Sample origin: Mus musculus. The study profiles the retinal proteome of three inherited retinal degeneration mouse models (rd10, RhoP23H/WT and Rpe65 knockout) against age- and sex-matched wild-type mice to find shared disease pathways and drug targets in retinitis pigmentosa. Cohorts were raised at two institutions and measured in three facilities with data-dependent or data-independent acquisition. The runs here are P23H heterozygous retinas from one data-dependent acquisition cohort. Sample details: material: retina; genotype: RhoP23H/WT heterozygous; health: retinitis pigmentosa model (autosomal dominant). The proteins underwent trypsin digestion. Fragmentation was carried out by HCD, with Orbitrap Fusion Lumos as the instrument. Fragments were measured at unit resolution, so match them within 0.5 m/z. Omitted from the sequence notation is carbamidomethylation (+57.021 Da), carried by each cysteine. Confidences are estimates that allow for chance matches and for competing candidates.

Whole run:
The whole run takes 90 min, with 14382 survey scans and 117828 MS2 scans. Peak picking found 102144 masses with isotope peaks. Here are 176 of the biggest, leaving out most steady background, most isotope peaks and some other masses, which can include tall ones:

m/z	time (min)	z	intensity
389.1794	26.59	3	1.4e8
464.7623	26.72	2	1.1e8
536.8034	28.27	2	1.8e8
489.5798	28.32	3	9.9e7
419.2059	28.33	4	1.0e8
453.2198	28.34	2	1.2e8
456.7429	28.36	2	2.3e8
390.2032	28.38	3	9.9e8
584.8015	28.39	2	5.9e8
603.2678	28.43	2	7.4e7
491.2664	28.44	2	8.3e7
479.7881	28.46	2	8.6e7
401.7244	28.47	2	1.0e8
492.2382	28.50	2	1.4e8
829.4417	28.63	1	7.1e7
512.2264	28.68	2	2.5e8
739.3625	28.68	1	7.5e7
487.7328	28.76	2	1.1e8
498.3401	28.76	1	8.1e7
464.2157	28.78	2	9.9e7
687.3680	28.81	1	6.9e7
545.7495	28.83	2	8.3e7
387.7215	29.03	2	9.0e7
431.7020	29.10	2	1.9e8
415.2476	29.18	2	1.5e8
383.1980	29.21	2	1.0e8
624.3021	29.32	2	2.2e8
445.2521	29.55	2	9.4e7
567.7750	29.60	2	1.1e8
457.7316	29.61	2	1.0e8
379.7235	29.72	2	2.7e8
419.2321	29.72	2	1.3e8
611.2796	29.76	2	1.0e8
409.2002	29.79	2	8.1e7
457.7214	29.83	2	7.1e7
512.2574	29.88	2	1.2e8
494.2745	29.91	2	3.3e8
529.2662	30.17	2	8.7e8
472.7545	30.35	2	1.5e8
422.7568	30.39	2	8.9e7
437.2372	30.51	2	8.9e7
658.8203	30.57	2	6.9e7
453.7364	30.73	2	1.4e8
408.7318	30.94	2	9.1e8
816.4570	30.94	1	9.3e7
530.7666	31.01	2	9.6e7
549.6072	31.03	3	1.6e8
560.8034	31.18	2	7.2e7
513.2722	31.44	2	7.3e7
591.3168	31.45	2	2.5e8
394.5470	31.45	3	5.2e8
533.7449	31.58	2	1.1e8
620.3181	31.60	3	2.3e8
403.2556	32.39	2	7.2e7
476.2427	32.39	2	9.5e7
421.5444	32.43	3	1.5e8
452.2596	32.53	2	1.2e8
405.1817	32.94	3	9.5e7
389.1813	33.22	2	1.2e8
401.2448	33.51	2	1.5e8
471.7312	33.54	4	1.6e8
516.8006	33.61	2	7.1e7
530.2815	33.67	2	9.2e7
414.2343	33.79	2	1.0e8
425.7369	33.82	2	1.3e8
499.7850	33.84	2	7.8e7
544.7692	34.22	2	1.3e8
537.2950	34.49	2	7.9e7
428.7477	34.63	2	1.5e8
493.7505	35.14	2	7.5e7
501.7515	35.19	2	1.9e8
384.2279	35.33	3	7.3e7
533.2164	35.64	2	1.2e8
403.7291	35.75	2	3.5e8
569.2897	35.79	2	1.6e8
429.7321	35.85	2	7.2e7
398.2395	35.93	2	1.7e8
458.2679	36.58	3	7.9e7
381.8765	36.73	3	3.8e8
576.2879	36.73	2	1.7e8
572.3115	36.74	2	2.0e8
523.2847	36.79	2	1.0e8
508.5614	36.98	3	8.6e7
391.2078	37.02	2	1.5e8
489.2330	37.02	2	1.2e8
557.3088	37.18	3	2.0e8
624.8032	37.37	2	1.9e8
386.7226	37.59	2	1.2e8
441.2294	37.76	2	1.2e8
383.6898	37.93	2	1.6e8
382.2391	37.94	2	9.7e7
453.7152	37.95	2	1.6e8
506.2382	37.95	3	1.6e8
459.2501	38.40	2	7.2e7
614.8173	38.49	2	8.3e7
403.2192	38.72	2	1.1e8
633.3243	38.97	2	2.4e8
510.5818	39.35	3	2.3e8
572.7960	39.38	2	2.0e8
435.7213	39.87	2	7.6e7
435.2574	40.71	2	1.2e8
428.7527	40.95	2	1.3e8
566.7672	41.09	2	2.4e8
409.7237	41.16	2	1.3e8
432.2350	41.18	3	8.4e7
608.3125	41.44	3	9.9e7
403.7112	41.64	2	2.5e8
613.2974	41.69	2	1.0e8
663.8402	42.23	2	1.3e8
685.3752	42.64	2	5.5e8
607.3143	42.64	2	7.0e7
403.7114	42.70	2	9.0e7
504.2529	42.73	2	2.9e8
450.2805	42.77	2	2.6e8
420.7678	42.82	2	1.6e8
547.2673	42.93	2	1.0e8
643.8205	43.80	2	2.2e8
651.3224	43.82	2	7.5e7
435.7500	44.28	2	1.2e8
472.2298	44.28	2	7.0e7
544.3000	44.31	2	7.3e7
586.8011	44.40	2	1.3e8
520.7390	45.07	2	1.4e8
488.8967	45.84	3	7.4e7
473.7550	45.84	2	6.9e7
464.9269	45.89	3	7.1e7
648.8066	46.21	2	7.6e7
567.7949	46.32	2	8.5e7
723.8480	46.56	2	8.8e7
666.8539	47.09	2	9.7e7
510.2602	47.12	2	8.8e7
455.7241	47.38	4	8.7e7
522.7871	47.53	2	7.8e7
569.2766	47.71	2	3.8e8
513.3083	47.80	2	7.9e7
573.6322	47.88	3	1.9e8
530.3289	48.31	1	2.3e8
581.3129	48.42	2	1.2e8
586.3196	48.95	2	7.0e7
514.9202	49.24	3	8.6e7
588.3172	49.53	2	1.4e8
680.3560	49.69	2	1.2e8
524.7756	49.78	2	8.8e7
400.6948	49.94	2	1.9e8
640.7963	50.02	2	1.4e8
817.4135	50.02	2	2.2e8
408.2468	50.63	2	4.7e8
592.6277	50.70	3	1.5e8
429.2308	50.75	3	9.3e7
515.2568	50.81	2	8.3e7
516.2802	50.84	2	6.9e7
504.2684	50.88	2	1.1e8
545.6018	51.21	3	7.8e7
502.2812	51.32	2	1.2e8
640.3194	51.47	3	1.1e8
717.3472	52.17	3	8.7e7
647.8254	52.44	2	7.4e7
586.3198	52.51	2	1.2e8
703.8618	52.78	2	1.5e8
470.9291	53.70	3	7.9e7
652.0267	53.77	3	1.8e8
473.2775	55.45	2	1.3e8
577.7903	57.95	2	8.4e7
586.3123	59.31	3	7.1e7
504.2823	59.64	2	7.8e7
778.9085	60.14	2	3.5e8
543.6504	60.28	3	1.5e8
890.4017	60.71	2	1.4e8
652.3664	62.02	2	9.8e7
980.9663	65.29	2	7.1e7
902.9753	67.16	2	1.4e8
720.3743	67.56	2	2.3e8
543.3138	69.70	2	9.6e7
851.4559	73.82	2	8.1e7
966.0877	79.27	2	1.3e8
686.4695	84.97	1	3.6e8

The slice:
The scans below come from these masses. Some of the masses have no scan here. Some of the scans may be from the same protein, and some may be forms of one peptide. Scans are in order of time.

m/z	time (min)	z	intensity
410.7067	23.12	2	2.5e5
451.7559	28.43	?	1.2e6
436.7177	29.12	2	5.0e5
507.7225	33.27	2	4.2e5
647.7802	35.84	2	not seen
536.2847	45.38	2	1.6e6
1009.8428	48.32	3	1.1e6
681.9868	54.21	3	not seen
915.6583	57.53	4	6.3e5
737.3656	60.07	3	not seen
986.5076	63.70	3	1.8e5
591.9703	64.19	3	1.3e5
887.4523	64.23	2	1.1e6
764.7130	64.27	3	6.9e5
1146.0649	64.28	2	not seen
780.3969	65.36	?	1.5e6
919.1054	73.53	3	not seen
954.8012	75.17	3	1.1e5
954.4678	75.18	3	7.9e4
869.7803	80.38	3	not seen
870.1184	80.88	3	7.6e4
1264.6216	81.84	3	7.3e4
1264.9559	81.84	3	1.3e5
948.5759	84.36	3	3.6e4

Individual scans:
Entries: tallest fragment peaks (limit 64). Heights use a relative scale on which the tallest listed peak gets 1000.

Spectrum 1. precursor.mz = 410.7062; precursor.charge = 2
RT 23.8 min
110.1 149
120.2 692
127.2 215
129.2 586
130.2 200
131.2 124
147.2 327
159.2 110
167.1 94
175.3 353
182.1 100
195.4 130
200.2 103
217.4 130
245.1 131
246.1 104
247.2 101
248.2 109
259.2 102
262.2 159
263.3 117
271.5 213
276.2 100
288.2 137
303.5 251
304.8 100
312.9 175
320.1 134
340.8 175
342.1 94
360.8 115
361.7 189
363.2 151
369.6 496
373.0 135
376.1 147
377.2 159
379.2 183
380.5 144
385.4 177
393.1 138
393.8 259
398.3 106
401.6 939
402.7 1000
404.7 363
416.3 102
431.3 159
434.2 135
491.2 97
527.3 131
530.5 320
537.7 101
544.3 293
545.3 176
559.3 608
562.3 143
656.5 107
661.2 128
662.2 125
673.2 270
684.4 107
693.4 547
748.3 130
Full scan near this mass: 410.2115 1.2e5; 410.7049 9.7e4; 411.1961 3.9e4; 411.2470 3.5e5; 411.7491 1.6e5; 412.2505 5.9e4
Best match: none found

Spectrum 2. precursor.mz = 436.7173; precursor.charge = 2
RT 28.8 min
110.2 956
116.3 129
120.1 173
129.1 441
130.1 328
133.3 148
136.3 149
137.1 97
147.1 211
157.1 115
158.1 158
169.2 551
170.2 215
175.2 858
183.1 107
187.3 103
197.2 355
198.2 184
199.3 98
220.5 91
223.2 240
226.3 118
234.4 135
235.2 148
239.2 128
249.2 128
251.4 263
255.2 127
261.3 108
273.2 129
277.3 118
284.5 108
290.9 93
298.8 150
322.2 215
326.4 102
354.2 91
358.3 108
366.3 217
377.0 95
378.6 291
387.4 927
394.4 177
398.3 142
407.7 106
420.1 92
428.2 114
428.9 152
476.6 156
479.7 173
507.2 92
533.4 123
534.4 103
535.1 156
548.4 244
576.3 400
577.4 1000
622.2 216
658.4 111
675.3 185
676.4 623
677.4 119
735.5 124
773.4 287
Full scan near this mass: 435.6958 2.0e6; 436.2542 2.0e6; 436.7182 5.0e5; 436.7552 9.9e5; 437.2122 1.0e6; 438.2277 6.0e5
Best match: HLDICSK 99%
Source protein: Solute carrier family 12 member 6 (Slc12a6, Q924N4)
Peak labels:
* 129.1 = y1-H2O
* 147.1 = y1
* 223.2 = a2
* 234.4 = y2
* 251.4 = b2
* 366.3 = b3
* 394.4 = y3
* 507.2 = y4
* 735.5 = y6

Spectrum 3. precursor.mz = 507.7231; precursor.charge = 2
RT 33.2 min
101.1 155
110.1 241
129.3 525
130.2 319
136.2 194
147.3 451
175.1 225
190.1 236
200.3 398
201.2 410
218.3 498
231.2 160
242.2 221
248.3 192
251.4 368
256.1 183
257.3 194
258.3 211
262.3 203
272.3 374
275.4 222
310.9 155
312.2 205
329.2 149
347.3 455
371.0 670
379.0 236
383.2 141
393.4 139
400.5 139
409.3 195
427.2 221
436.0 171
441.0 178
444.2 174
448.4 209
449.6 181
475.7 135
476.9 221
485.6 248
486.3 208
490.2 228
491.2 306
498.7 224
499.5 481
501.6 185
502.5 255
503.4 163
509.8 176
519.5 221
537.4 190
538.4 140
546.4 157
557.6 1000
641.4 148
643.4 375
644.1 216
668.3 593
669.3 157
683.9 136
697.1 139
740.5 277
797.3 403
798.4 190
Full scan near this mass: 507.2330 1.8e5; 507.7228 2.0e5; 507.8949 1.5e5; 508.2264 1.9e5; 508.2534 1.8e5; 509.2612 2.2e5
Best match: GCEMYVQK 99%
Source protein: cAMP-dependent protein kinase type I-beta regulatory subunit (Prkar1b, P12849)
Peak labels:
* 129.3 = y1-H2O
* 136.2 = Imm-Y
* 147.3 = y1
* 190.1 = a2
* 200.3 = b2-H2O
* 218.3 = b2
* 257.3 = y2-H2O
* 258.3 = y2-NH3
* 275.4 = y2
* 329.2 = b3-H2O
* 347.3 = b3
* 498.7 = parent-H2O(2+)
* 537.4 = y4
* 641.4 = b5
* 668.3 = y5
* 669.3 = y5+i
* 740.5 = b6
* 797.3 = y6
* 798.4 = y6+i

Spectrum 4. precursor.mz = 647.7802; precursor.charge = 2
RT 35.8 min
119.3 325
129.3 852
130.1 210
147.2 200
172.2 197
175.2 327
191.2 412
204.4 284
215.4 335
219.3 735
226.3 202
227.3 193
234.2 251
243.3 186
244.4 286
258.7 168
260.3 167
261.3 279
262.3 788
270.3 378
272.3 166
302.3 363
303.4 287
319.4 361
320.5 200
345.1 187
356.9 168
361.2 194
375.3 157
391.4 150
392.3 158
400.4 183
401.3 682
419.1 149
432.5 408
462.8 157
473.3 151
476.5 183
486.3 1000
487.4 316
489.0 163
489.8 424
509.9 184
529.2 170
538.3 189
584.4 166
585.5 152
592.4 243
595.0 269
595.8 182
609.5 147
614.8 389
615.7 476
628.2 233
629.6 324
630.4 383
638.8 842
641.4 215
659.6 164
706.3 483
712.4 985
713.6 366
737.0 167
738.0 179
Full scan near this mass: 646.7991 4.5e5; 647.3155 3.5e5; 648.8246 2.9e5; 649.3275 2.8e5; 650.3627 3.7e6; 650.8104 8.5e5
Best match: TCVDINECQR 99%
Source protein: Fibulin-1 (Fbln1, Q08879)
Peak labels:
* 175.2 = y1
* 234.2 = a2
* 262.3 = b2
* 361.2 = b3
* 592.4 = y4
* 638.8 = parent-H2O(2+)
* 706.3 = y5

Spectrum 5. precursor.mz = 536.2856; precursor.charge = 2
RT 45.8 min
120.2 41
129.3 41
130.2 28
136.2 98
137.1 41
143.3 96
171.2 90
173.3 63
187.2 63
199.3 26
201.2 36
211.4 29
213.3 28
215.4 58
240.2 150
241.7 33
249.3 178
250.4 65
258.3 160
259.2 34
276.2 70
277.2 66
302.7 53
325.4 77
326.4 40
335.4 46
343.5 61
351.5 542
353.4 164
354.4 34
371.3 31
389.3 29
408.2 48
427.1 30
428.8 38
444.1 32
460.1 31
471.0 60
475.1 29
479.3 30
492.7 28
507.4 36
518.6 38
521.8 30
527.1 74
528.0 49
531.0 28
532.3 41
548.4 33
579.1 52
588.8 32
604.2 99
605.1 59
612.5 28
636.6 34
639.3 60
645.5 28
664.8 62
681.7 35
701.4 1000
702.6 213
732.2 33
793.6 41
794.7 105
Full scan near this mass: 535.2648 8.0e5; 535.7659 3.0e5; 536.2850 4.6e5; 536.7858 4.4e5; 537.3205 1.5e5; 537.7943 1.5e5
Best match: GLSLPPACTR 95%
Source protein: Creatine kinase U-type, mitochondrial (Ckmt1, P30275)
Peak labels:
* 143.3 = a2
* 171.2 = b2
* 240.2 = b3-H2O
* 258.3 = b3
* 276.2 = y2
* 351.5 = y6(2+)
* 353.4 = b4-H2O
* 354.4 = b4-H2O+i
* 371.3 = b4
* 507.4 = y4
* 604.2 = y5
* 636.6 = b7
* 701.4 = y6
* 702.6 = y6+i

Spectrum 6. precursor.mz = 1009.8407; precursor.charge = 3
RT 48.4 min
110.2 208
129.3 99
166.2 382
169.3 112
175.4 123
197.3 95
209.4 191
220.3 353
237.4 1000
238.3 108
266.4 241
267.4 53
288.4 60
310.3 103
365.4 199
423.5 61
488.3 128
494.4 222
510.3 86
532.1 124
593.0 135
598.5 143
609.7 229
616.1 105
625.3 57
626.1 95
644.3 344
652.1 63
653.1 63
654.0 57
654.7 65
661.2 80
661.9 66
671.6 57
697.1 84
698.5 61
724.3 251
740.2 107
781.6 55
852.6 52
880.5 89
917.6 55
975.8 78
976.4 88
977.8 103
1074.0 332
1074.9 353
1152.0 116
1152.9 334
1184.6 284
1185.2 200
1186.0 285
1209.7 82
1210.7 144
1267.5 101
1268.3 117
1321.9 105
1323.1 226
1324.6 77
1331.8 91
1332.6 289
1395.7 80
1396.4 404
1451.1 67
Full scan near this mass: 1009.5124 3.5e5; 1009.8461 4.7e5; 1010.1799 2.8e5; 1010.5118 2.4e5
Best match: VHKEDDGVPVICQVEHPAVTGNLQTQR as its M+1 isotope 85%; or VHKEDDGVPVICQ(+0.98)VEHPAVTGNLQTQR 5%
A deamidated peptide is hard to tell from a heavier isotope of the unmodified one.
Source protein: Cell adhesion molecule 1 (Cadm1, Q8R5M8)
Peak labels (top candidate):
* 110.2 = Imm-H
* 175.4 = y1
* 237.4 = b2
* 365.4 = b3
* 494.4 = b4
* 532.1 = y4
* 593.0 = y11(2+)
* 724.3 = b6
* 781.6 = b7
* 852.6 = a8
* 880.5 = b8
* 917.6 = y8
* 976.4 = y17(2+)
* 977.8 = b9
* 1074.0 = y19(2+)
* 1152.0 = y21(2+)
* 1184.6 = y11
* 1209.7 = y22(2+)
* 1267.5 = y23(2+)
* 1321.9 = y12
* 1331.8 = y24(2+) or b12-H2O
* 1332.6 = b12-NH3
* 1395.7 = y25(2+)

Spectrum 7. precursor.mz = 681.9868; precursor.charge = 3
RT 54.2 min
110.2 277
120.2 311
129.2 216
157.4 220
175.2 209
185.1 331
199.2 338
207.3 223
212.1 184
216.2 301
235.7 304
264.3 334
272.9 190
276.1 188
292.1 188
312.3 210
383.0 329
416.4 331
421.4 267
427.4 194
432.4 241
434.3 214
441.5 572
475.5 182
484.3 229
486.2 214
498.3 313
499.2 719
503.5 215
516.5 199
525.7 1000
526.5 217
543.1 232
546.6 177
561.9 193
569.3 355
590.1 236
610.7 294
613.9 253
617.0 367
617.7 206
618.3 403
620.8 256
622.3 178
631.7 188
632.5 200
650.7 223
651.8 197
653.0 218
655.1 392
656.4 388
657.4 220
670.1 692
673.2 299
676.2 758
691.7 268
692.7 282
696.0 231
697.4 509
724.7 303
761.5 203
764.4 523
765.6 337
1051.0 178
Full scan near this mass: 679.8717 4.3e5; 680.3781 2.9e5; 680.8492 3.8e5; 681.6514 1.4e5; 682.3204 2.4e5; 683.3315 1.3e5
Best match: CMEPHPEIPSTFNSLQR as its M+1 isotope 85%; or another sequence or form 15%
Source protein: ADP-ribosylhydrolase ARH3 (Adprs, Q8CG72)
Peak labels:
* 110.2 = Imm-H
* 120.2 = Imm-F
* 175.2 = y1
* 292.1 = b2
* 383.0 = y6(2+)
* 416.4 = y3
* 441.5 = b7(2+)
* 486.2 = y4-NH3
* 525.7 = y9(2+)
* 546.6 = b9(2+)
* 590.1 = b10(2+)
* 617.0 = y5
* 655.1 = b5
* 764.4 = y6
* 765.6 = y6+i

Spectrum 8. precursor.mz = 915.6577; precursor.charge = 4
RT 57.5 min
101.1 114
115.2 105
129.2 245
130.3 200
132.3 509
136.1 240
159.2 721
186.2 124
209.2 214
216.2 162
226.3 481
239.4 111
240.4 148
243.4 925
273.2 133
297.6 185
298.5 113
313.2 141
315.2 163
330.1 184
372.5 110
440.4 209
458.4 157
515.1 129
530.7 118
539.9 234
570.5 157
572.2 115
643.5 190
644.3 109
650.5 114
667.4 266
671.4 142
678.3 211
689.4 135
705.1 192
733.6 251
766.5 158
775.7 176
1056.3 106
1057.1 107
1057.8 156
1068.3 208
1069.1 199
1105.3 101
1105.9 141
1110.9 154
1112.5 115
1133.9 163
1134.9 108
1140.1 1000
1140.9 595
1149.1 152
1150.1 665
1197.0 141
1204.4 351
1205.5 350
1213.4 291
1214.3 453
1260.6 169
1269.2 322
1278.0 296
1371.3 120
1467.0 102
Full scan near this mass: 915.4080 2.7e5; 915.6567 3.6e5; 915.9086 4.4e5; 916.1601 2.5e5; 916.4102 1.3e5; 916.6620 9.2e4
Best match: NQSQGYNQWQQGQFWGQKPWSQHYHQGYY as its M+1 isotope 70%; or another sequence or form 30%
Source protein: Heterogeneous nuclear ribonucleoprotein U (Hnrnpu, Q8VEK3), if the peptide is right
Peak labels:
* 136.1 = Imm-Y
* 159.2 = Imm-W
* 243.4 = b2
* 313.2 = b3-NH3
* 330.1 = b3
* 440.4 = b4-H2O
* 458.4 = b4
* 667.4 = y5
* 678.3 = b6
* 705.1 = y16(3+)
* 733.6 = y11(2+)
* 1068.3 = y25(3+)
* 1105.9 = b27(3+)
* 1110.9 = y26(3+)
* 1149.1 = y18(2+)
* 1204.4 = y19-H2O(2+)
* 1213.4 = y19(2+)

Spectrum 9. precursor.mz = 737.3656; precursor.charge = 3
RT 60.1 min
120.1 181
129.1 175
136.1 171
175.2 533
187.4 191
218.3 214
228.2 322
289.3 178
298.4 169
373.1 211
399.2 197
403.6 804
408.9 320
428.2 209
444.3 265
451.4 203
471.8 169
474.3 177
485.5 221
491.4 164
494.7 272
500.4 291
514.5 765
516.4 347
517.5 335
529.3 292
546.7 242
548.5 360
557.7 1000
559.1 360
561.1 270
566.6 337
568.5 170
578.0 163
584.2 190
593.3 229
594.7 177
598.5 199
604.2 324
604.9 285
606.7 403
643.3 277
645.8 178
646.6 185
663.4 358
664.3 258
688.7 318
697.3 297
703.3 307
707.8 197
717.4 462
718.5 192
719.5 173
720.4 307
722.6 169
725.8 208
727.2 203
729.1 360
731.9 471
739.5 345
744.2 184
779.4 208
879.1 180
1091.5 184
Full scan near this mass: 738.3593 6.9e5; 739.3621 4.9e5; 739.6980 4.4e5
Best match: RGTGGVDTAATGSVFDISNLDR as its M+1 isotope 75%; or another sequence or form 25%
Source protein: Creatine kinase U-type, mitochondrial (Ckmt1, P30275), if the peptide is right
Peak labels:
* 120.1 = Imm-F
* 129.1 = a1
* 175.2 = y1
* 373.1 = b8(2+)
* 485.5 = b11-H2O(2+)
* 500.4 = y4-NH3 or a6
* 566.6 = b13(2+)
* 604.2 = y5
* 643.3 = b7
* 717.4 = y6
* 718.5 = y6+i

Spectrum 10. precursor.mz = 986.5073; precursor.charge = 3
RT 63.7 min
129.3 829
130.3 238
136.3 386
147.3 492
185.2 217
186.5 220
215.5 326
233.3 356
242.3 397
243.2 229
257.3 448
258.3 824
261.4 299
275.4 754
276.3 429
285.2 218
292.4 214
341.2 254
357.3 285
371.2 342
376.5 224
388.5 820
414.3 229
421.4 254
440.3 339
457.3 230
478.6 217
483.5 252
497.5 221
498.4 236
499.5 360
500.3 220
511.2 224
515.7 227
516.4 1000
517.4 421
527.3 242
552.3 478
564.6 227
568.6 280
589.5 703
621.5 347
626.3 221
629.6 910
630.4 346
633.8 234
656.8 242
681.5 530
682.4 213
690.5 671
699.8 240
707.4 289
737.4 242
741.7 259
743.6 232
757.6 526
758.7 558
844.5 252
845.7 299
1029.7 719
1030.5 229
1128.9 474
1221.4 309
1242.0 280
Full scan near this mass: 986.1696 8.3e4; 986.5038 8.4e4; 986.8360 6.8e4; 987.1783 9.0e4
Best match: FKAELTNSGSPYYQELVGQSQLQLQK as its M+1 isotope 85%; or another sequence or form 15%
Source protein: Interphotoreceptor matrix proteoglycan 1 (Impg1, Q8R1W8)
Peak labels:
* 136.3 = Imm-Y
* 147.3 = y1
* 257.3 = y2-H2O
* 258.3 = b2-H2O or y2-NH3
* 275.4 = y2
* 388.5 = y3
* 498.4 = y4-H2O
* 515.7 = y9(2+)
* 516.4 = y4
* 517.4 = y4+i
* 589.5 = b5
* 621.5 = y11(2+)
* 629.6 = y5
* 630.4 = y5+i
* 690.5 = b6
* 757.6 = y6
* 844.5 = y7
* 1029.7 = y9
* 1030.5 = y9+i
* 1128.9 = y10
* 1221.4 = b22(2+)
* 1242.0 = y11

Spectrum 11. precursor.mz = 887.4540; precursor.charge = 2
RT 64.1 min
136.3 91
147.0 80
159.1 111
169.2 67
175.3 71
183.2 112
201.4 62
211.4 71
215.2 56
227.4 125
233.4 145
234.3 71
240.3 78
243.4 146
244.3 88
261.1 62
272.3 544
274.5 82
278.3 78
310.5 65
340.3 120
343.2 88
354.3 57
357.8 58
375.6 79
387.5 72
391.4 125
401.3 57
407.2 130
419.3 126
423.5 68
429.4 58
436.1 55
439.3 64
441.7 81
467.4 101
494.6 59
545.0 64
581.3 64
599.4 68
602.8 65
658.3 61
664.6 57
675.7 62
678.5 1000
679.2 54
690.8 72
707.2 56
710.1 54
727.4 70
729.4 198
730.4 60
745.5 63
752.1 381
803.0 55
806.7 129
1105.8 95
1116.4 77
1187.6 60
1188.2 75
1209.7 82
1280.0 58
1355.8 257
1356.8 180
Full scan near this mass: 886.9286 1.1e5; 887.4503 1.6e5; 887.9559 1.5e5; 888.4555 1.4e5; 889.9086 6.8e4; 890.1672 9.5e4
Best match: SALFPAANICPQESLR 99%
Source protein: Interphotoreceptor matrix proteoglycan 1 (Impg1, Q8R1W8)
Peak labels:
* 159.1 = b2
* 175.3 = y1
* 272.3 = b3
* 391.4 = a4
* 401.3 = b4-H2O
* 419.3 = b4
* 658.3 = b7
* 678.5 = y12(2+)
* 729.4 = y6
* 730.4 = y6+i
* 752.1 = y13(2+)
* 1187.6 = y10
* 1355.8 = y12
* 1356.8 = y12+i

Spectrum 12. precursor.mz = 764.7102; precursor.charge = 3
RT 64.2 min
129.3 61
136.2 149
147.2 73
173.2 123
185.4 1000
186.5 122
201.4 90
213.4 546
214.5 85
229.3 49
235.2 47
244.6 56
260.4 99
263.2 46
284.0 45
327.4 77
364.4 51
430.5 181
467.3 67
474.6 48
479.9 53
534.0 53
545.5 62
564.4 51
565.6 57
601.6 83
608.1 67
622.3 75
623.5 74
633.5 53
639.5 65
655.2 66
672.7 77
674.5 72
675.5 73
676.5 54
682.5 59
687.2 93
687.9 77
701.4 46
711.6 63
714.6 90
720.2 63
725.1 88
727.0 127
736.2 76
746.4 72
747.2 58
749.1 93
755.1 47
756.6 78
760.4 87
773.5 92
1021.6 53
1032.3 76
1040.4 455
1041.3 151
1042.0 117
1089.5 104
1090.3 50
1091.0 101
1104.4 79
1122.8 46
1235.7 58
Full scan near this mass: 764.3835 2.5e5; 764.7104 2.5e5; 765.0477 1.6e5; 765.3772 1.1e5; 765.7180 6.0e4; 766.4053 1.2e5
Best match: IVNDDQSFHADLYVEDGLIK as its M+1 isotope 65%; or IVN(+0.98)DDQSFHADLYVEDGLIK 15%; or IVNDDQ(+0.98)SFHADLYVEDGLIK 10%
Source protein: Dihydropyrimidinase-related protein 4 (Dpysl4, O35098)
Peak labels (top candidate):
* 129.3 = y1-H2O
* 136.2 = Imm-Y
* 147.2 = y1
* 185.4 = a2
* 213.4 = b2
* 260.4 = y2
* 327.4 = b3
* 430.5 = y4
* 545.5 = y5
* 564.4 = b10(2+)
* 674.5 = y6
* 687.2 = y12(2+)
* 727.0 = y19(3+)
* 756.6 = y7-NH3
* 773.5 = y7
* 1040.4 = y18(2+)
* 1089.5 = y19(2+)
* 1235.7 = y11

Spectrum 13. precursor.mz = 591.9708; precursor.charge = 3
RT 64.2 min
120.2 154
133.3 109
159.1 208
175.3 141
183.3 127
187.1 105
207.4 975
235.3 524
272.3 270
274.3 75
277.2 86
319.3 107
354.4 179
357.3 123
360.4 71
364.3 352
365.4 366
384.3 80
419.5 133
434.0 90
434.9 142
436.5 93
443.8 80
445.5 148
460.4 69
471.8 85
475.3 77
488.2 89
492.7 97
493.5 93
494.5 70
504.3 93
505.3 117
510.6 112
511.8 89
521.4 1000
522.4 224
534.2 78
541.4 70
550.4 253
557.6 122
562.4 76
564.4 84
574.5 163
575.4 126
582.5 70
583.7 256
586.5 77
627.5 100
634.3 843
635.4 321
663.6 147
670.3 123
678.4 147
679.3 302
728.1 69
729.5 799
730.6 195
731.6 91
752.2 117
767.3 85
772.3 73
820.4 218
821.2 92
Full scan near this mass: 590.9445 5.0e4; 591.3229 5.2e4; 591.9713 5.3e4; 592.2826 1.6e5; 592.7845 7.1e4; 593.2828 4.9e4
Same neutral mass as scan 11, at another charge and at about the same time. The peaks in common include that scan's b2, b3, b4, y1, y6, y12(2+) and y13(2+).
Best match: SALFPAANICPQESLR 99%
Source protein: Interphotoreceptor matrix proteoglycan 1 (Impg1, Q8R1W8)
Peak labels:
* 120.2 = Imm-F
* 159.1 = b2
* 175.3 = y1
* 272.3 = b3
* 357.3 = y3-H2O
* 365.4 = y6(2+)
* 419.5 = b4
* 445.5 = y7(2+)
* 504.3 = y4
* 678.4 = y12(2+)
* 729.5 = y6
* 730.6 = y6+i
* 752.2 = y13(2+)

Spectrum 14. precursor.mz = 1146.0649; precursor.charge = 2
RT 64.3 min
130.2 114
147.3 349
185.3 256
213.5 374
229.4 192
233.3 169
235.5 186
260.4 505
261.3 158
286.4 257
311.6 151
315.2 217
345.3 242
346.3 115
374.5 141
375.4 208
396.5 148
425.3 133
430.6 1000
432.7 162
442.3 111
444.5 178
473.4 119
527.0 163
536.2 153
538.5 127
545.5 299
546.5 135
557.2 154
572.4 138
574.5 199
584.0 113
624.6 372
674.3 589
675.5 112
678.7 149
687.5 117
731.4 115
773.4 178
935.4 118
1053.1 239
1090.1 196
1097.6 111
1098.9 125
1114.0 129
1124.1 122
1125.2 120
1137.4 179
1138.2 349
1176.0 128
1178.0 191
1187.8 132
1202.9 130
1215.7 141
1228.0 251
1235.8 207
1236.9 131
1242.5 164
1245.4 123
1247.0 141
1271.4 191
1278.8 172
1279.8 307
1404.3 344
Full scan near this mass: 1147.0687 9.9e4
Best match: IVNDDQSFHADLYVEDGLIK 99%
Source protein: Dihydropyrimidinase-related protein 4 (Dpysl4, O35098)
Peak labels:
* 130.2 = y1-NH3
* 147.3 = y1
* 185.3 = a2
* 260.4 = y2
* 425.3 = b4-NH3
* 442.3 = b4
* 545.5 = y5
* 546.5 = y5+i
* 1137.4 = parent-H2O(2+)
* 1235.8 = y11
* 1236.9 = y11+i

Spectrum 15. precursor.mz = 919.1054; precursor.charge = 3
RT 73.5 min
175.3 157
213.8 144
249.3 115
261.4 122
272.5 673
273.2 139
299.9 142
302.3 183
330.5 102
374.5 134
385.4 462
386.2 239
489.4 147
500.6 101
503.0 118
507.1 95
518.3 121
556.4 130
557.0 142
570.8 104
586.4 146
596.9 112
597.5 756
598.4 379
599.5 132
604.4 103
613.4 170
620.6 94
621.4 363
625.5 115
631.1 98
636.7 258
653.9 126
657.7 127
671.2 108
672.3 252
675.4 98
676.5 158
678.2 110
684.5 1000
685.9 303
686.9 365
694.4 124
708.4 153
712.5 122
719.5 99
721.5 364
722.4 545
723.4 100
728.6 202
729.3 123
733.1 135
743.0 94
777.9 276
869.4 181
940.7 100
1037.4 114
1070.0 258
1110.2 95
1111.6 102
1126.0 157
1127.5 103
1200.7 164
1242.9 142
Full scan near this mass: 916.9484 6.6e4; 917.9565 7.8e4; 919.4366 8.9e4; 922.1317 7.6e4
Best match: VSDDTVMHLATAEALMEAGQSPDLPR as its M+1 isotope 90%
Source protein: ADP-ribosylhydrolase ARH1 (Adprh, P54923)
Peak labels:
* 175.3 = y1
* 272.5 = y2
* 302.3 = b3
* 385.4 = y3
* 518.3 = b5
* 597.5 = y5
* 598.4 = y5+i
* 621.4 = b12(2+)
* 657.7 = y12(2+)
* 684.5 = y6
* 685.9 = b13(2+)
* 712.5 = b14-H2O(2+)
* 721.5 = b14(2+)
* 940.7 = y9
* 1070.0 = y20(2+)
* 1200.7 = y11

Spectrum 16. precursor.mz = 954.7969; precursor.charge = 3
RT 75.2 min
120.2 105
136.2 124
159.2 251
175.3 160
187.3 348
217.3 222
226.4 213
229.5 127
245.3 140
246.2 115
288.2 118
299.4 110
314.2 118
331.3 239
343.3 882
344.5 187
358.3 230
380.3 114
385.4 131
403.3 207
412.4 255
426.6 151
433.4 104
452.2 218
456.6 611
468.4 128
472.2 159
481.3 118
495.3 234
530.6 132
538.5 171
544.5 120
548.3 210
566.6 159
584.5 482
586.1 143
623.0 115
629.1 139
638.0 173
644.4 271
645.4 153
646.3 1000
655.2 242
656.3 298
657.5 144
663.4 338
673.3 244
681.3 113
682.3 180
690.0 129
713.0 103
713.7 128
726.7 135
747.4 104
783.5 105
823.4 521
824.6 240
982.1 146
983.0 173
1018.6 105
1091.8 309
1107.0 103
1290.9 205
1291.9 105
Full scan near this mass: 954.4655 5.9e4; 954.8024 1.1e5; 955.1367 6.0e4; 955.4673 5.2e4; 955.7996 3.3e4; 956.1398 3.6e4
Best match: SVTDYDFAPFLNNSPQQN(+0.98)PAAQLPAR 40%; or SVTDYDFAPFLNNSPQQ(+0.98)NPAAQLPAR 25%; or SVTDYDFAPFLNNSPQ(+0.98)QNPAAQLPAR 20%; or another sequence or form 15%
Too few site-determining ions to place the modification firmly.
Source protein: Unconventional myosin-VI (Myo6, Q64331)
Peak labels (top candidate):
* 120.2 = Imm-F
* 136.2 = Imm-Y
* 159.2 = a2
* 175.3 = y1
* 187.3 = b2
* 288.2 = b3
* 343.3 = y3
* 403.3 = b4
* 412.4 = y8(2+)
* 456.6 = y4
* 548.3 = b5-H2O
* 584.5 = y5
* 646.3 = y12(2+)
* 663.4 = b6-H2O
* 681.3 = b6
* 690.0 = y13(2+)
* 726.7 = y7
* 747.4 = y14(2+)
* 823.4 = y8
* 983.0 = y18(2+)
* 1091.8 = y20(2+)

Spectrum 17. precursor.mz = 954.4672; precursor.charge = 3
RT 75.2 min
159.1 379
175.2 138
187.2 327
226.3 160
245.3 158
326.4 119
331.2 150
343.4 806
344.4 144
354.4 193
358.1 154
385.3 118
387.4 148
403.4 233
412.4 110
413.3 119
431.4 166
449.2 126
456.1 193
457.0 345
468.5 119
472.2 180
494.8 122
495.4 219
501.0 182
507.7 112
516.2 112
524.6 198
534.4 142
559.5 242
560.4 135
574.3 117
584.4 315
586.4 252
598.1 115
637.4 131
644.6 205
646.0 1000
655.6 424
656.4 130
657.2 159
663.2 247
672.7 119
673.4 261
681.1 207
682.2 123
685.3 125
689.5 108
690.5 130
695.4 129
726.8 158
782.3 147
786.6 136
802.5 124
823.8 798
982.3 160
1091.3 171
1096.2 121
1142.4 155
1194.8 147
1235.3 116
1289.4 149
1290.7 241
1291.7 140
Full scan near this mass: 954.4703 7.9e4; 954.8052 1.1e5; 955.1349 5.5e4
Best match: SVTDYDFAPFLNNSPQQNPAAQLPAR 99%
Source protein: Unconventional myosin-VI (Myo6, Q64331)
Peak labels:
* 159.1 = a2
* 175.2 = y1
* 187.2 = b2
* 343.4 = y3
* 385.3 = b4-H2O
* 412.4 = y8(2+)
* 584.4 = y5
* 646.0 = y12(2+)
* 655.6 = y6
* 689.5 = y13(2+)
* 786.6 = b14(2+)
* 823.8 = y8
* 982.3 = y18(2+)
* 1091.3 = y20(2+)
* 1194.8 = b22-H2O(2+)
* 1290.7 = y12
* 1291.7 = y12+i

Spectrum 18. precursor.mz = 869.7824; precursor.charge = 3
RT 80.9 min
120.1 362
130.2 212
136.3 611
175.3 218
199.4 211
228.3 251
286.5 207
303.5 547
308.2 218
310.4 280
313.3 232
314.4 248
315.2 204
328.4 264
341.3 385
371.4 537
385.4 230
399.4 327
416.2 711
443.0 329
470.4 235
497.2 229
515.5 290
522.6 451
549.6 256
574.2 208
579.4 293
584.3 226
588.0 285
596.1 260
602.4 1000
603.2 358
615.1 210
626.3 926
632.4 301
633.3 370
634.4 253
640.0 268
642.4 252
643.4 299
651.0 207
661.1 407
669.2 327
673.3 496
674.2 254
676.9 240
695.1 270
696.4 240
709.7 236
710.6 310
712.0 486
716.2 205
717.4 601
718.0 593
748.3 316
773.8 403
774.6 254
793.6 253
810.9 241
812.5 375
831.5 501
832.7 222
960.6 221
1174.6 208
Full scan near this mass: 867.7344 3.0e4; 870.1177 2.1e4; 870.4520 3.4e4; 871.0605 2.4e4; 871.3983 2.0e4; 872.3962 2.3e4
Best match: IVVQGEPGDDFYIITEGTASVLQR 98%
Source protein: cAMP-dependent protein kinase type I-beta regulatory subunit (Prkar1b, P12849)
Peak labels:
* 120.1 = Imm-F
* 416.2 = y3
* 497.2 = b5
* 515.5 = y4
* 584.3 = y5-H2O
* 588.0 = y11(2+)
* 602.4 = y5
* 626.3 = b6
* 661.1 = b12(2+)
* 673.3 = y6
* 674.2 = y6+i
* 717.4 = b13(2+)
* 773.8 = b14(2+)
* 831.5 = y8
* 960.6 = y9
* 1174.6 = y11

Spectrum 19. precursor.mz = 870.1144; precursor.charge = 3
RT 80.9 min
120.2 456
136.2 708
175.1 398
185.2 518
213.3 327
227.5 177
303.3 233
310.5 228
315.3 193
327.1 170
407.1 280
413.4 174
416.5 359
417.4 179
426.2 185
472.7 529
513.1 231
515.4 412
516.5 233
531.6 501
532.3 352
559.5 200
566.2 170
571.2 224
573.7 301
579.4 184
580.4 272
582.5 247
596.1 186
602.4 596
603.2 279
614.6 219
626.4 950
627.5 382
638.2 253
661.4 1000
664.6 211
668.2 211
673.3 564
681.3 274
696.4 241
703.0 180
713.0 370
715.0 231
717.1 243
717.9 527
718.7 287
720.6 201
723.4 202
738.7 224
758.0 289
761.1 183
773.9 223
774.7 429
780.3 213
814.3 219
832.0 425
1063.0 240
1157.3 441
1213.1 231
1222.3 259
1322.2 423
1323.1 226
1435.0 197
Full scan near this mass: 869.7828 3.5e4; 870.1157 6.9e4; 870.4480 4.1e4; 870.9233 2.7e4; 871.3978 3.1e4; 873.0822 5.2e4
Best match: IVVQGEPGDDFYIITEGTASVLQR as its M+1 isotope 80%; or another sequence or form 20%
Source protein: cAMP-dependent protein kinase type I-beta regulatory subunit (Prkar1b, P12849), if the peptide is right
Peak labels:
* 120.2 = Imm-F
* 136.2 = Imm-Y
* 175.1 = y1
* 185.2 = a2
* 213.3 = b2
* 303.3 = y2
* 416.5 = y3 or y8(2+)
* 515.4 = y4
* 531.6 = y10(2+)
* 602.4 = y5
* 603.2 = y5+i
* 626.4 = b6
* 627.5 = b6+i
* 673.3 = y6
* 717.1 = y13-H2O(2+) or b13(2+)
* 723.4 = b7
* 773.9 = b14(2+)
* 780.3 = b8
* 1157.3 = b11

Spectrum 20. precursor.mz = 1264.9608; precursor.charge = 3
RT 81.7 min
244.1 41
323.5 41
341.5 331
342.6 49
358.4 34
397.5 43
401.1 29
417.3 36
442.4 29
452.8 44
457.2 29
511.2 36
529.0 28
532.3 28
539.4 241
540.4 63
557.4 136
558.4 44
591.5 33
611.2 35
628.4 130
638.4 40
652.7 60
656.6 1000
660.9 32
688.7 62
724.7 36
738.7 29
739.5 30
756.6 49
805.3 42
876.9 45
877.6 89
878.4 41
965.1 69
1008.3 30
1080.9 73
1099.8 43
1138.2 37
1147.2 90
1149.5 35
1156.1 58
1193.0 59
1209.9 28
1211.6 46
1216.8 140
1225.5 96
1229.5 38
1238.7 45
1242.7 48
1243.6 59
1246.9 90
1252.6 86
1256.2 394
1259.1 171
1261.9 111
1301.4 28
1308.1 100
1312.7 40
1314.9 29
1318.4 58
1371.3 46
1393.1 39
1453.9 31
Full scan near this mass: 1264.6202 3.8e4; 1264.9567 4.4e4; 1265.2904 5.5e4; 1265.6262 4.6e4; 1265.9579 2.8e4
Best match: KAEEVVPPAMYQFSQYVCQQTGLEMPQLPTPPK as its M+1 isotope 40%; or KAEEVVPPAMYQFSQ(+0.98)YVCQQTGLEMPQLPTPPK 10%; or KAEEVVPPAMYQFSQYVCQ(+0.98)QTGLEMPQLPTPPK 10%; or KAEEVVPPAMYQFSQYVCQQ(+0.98)TGLEMPQLPTPPK 10%; or another sequence or form 30%
Source protein: MICOS complex subunit MIC13 (Micos13, Q8R404), if the peptide is right
Peak labels (top candidate):
* 323.5 = y3-H2O
* 341.5 = y3
* 442.4 = y4
* 539.4 = y5
* 557.4 = b5
* 558.4 = b5+i
* 652.7 = y6
* 656.6 = b6
* 877.6 = y8
* 1193.0 = b20(2+)
* 1225.5 = y21(2+)
* 1243.6 = b21(2+)
* 1259.1 = parent-H2O(3+)
* 1308.1 = y12
* 1393.1 = b24(2+)

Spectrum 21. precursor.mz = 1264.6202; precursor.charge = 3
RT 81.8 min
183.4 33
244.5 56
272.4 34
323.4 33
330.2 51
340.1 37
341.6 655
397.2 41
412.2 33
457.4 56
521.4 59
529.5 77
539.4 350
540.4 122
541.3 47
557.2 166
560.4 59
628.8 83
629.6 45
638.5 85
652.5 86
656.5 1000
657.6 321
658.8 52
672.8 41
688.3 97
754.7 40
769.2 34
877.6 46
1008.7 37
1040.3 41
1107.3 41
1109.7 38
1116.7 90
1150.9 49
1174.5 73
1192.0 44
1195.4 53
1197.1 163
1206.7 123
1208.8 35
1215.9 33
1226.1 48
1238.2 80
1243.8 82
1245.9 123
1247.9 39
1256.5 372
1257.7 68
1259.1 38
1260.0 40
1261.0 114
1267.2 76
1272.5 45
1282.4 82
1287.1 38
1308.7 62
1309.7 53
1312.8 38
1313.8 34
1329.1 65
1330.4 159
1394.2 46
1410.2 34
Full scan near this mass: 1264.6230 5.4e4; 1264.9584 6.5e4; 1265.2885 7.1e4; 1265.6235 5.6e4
Best match: KAEEVVPPAMYQFSQYVCQQTGLEMPQLPTPPK 90%
Source protein: MICOS complex subunit MIC13 (Micos13, Q8R404)
Peak labels:
* 521.4 = y5-H2O
* 539.4 = y5
* 557.2 = b5
* 638.5 = b6-H2O
* 652.5 = y6
* 656.5 = b6
* 657.6 = b6+i
* 769.2 = y14(2+)
* 877.6 = y8
* 1008.7 = y9

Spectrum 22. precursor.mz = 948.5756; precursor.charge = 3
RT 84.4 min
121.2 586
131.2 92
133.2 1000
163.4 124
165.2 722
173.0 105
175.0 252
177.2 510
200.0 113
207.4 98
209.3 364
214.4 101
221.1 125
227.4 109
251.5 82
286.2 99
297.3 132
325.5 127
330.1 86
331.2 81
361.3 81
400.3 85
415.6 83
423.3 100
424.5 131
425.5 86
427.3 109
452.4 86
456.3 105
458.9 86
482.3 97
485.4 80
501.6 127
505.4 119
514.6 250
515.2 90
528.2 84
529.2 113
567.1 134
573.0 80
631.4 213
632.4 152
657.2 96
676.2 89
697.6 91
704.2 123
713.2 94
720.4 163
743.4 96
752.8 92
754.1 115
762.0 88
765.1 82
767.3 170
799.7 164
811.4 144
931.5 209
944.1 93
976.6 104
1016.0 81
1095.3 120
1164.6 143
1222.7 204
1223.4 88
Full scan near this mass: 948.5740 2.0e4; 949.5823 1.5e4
Best match: unidentified

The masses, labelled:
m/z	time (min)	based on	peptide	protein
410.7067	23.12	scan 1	unknown	-
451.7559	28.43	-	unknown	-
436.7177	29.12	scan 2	HLDICSK	Slc12a6
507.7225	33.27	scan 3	GCEMYVQK	Prkar1b
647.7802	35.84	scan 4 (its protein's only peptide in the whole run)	TCVDINECQR	Fbln1 (rests on one peptide)
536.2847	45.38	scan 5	GLSLPPACTR	Ckmt1
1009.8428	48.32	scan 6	VHKEDDGVPVICQVEHPAVTGNLQTQR as its M+1 isotope	Cadm1
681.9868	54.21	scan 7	CMEPHPEIPSTFNSLQR as its M+1 isotope	Adprs
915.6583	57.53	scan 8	NQSQGYNQWQQGQFWGQKPWSQHYHQGYY as its M+1 isotope (uncertain)	Hnrnpu, if the peptide is right
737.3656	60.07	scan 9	RGTGGVDTAATGSVFDISNLDR as its M+1 isotope (uncertain)	Ckmt1, if the peptide is right
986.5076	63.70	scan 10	FKAELTNSGSPYYQELVGQSQLQLQK as its M+1 isotope	Impg1
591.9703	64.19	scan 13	SALFPAANICPQESLR	Impg1
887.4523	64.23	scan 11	SALFPAANICPQESLR	Impg1
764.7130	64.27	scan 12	IVNDDQSFHADLYVEDGLIK as its M+1 isotope (modification uncertain)	Dpysl4
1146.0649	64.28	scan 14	IVNDDQSFHADLYVEDGLIK	Dpysl4
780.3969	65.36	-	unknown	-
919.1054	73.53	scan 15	VSDDTVMHLATAEALMEAGQSPDLPR as its M+1 isotope	Adprh
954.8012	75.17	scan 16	SVTDYDFAPFLNNSPQQN(+0.98)PAAQLPAR (site uncertain)	Myo6
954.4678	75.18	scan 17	SVTDYDFAPFLNNSPQQNPAAQLPAR	Myo6
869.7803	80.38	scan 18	IVVQGEPGDDFYIITEGTASVLQR	Prkar1b
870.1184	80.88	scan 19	IVVQGEPGDDFYIITEGTASVLQR as its M+1 isotope (uncertain)	Prkar1b, if the peptide is right
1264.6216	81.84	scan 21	KAEEVVPPAMYQFSQYVCQQTGLEMPQLPTPPK	Micos13
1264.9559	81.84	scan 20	KAEEVVPPAMYQFSQYVCQQTGLEMPQLPTPPK as its M+1 isotope (only a guess)	Micos13, if the peptide is right
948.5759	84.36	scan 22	unknown	-

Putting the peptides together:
- Scans 3 and 18: 2 peptides of cAMP-dependent protein kinase type I-beta regulatory subunit (Prkar1b, P12849). These scans cover residues 17-24 and 282-305 of its 381 residues. Scan 19 may belong here too.
- Scans 10, 11 and 13: 2 peptides of Interphotoreceptor matrix proteoglycan 1 (Impg1, Q8R1W8). These scans cover residues 71-86 and 250-275 of its 798 residues.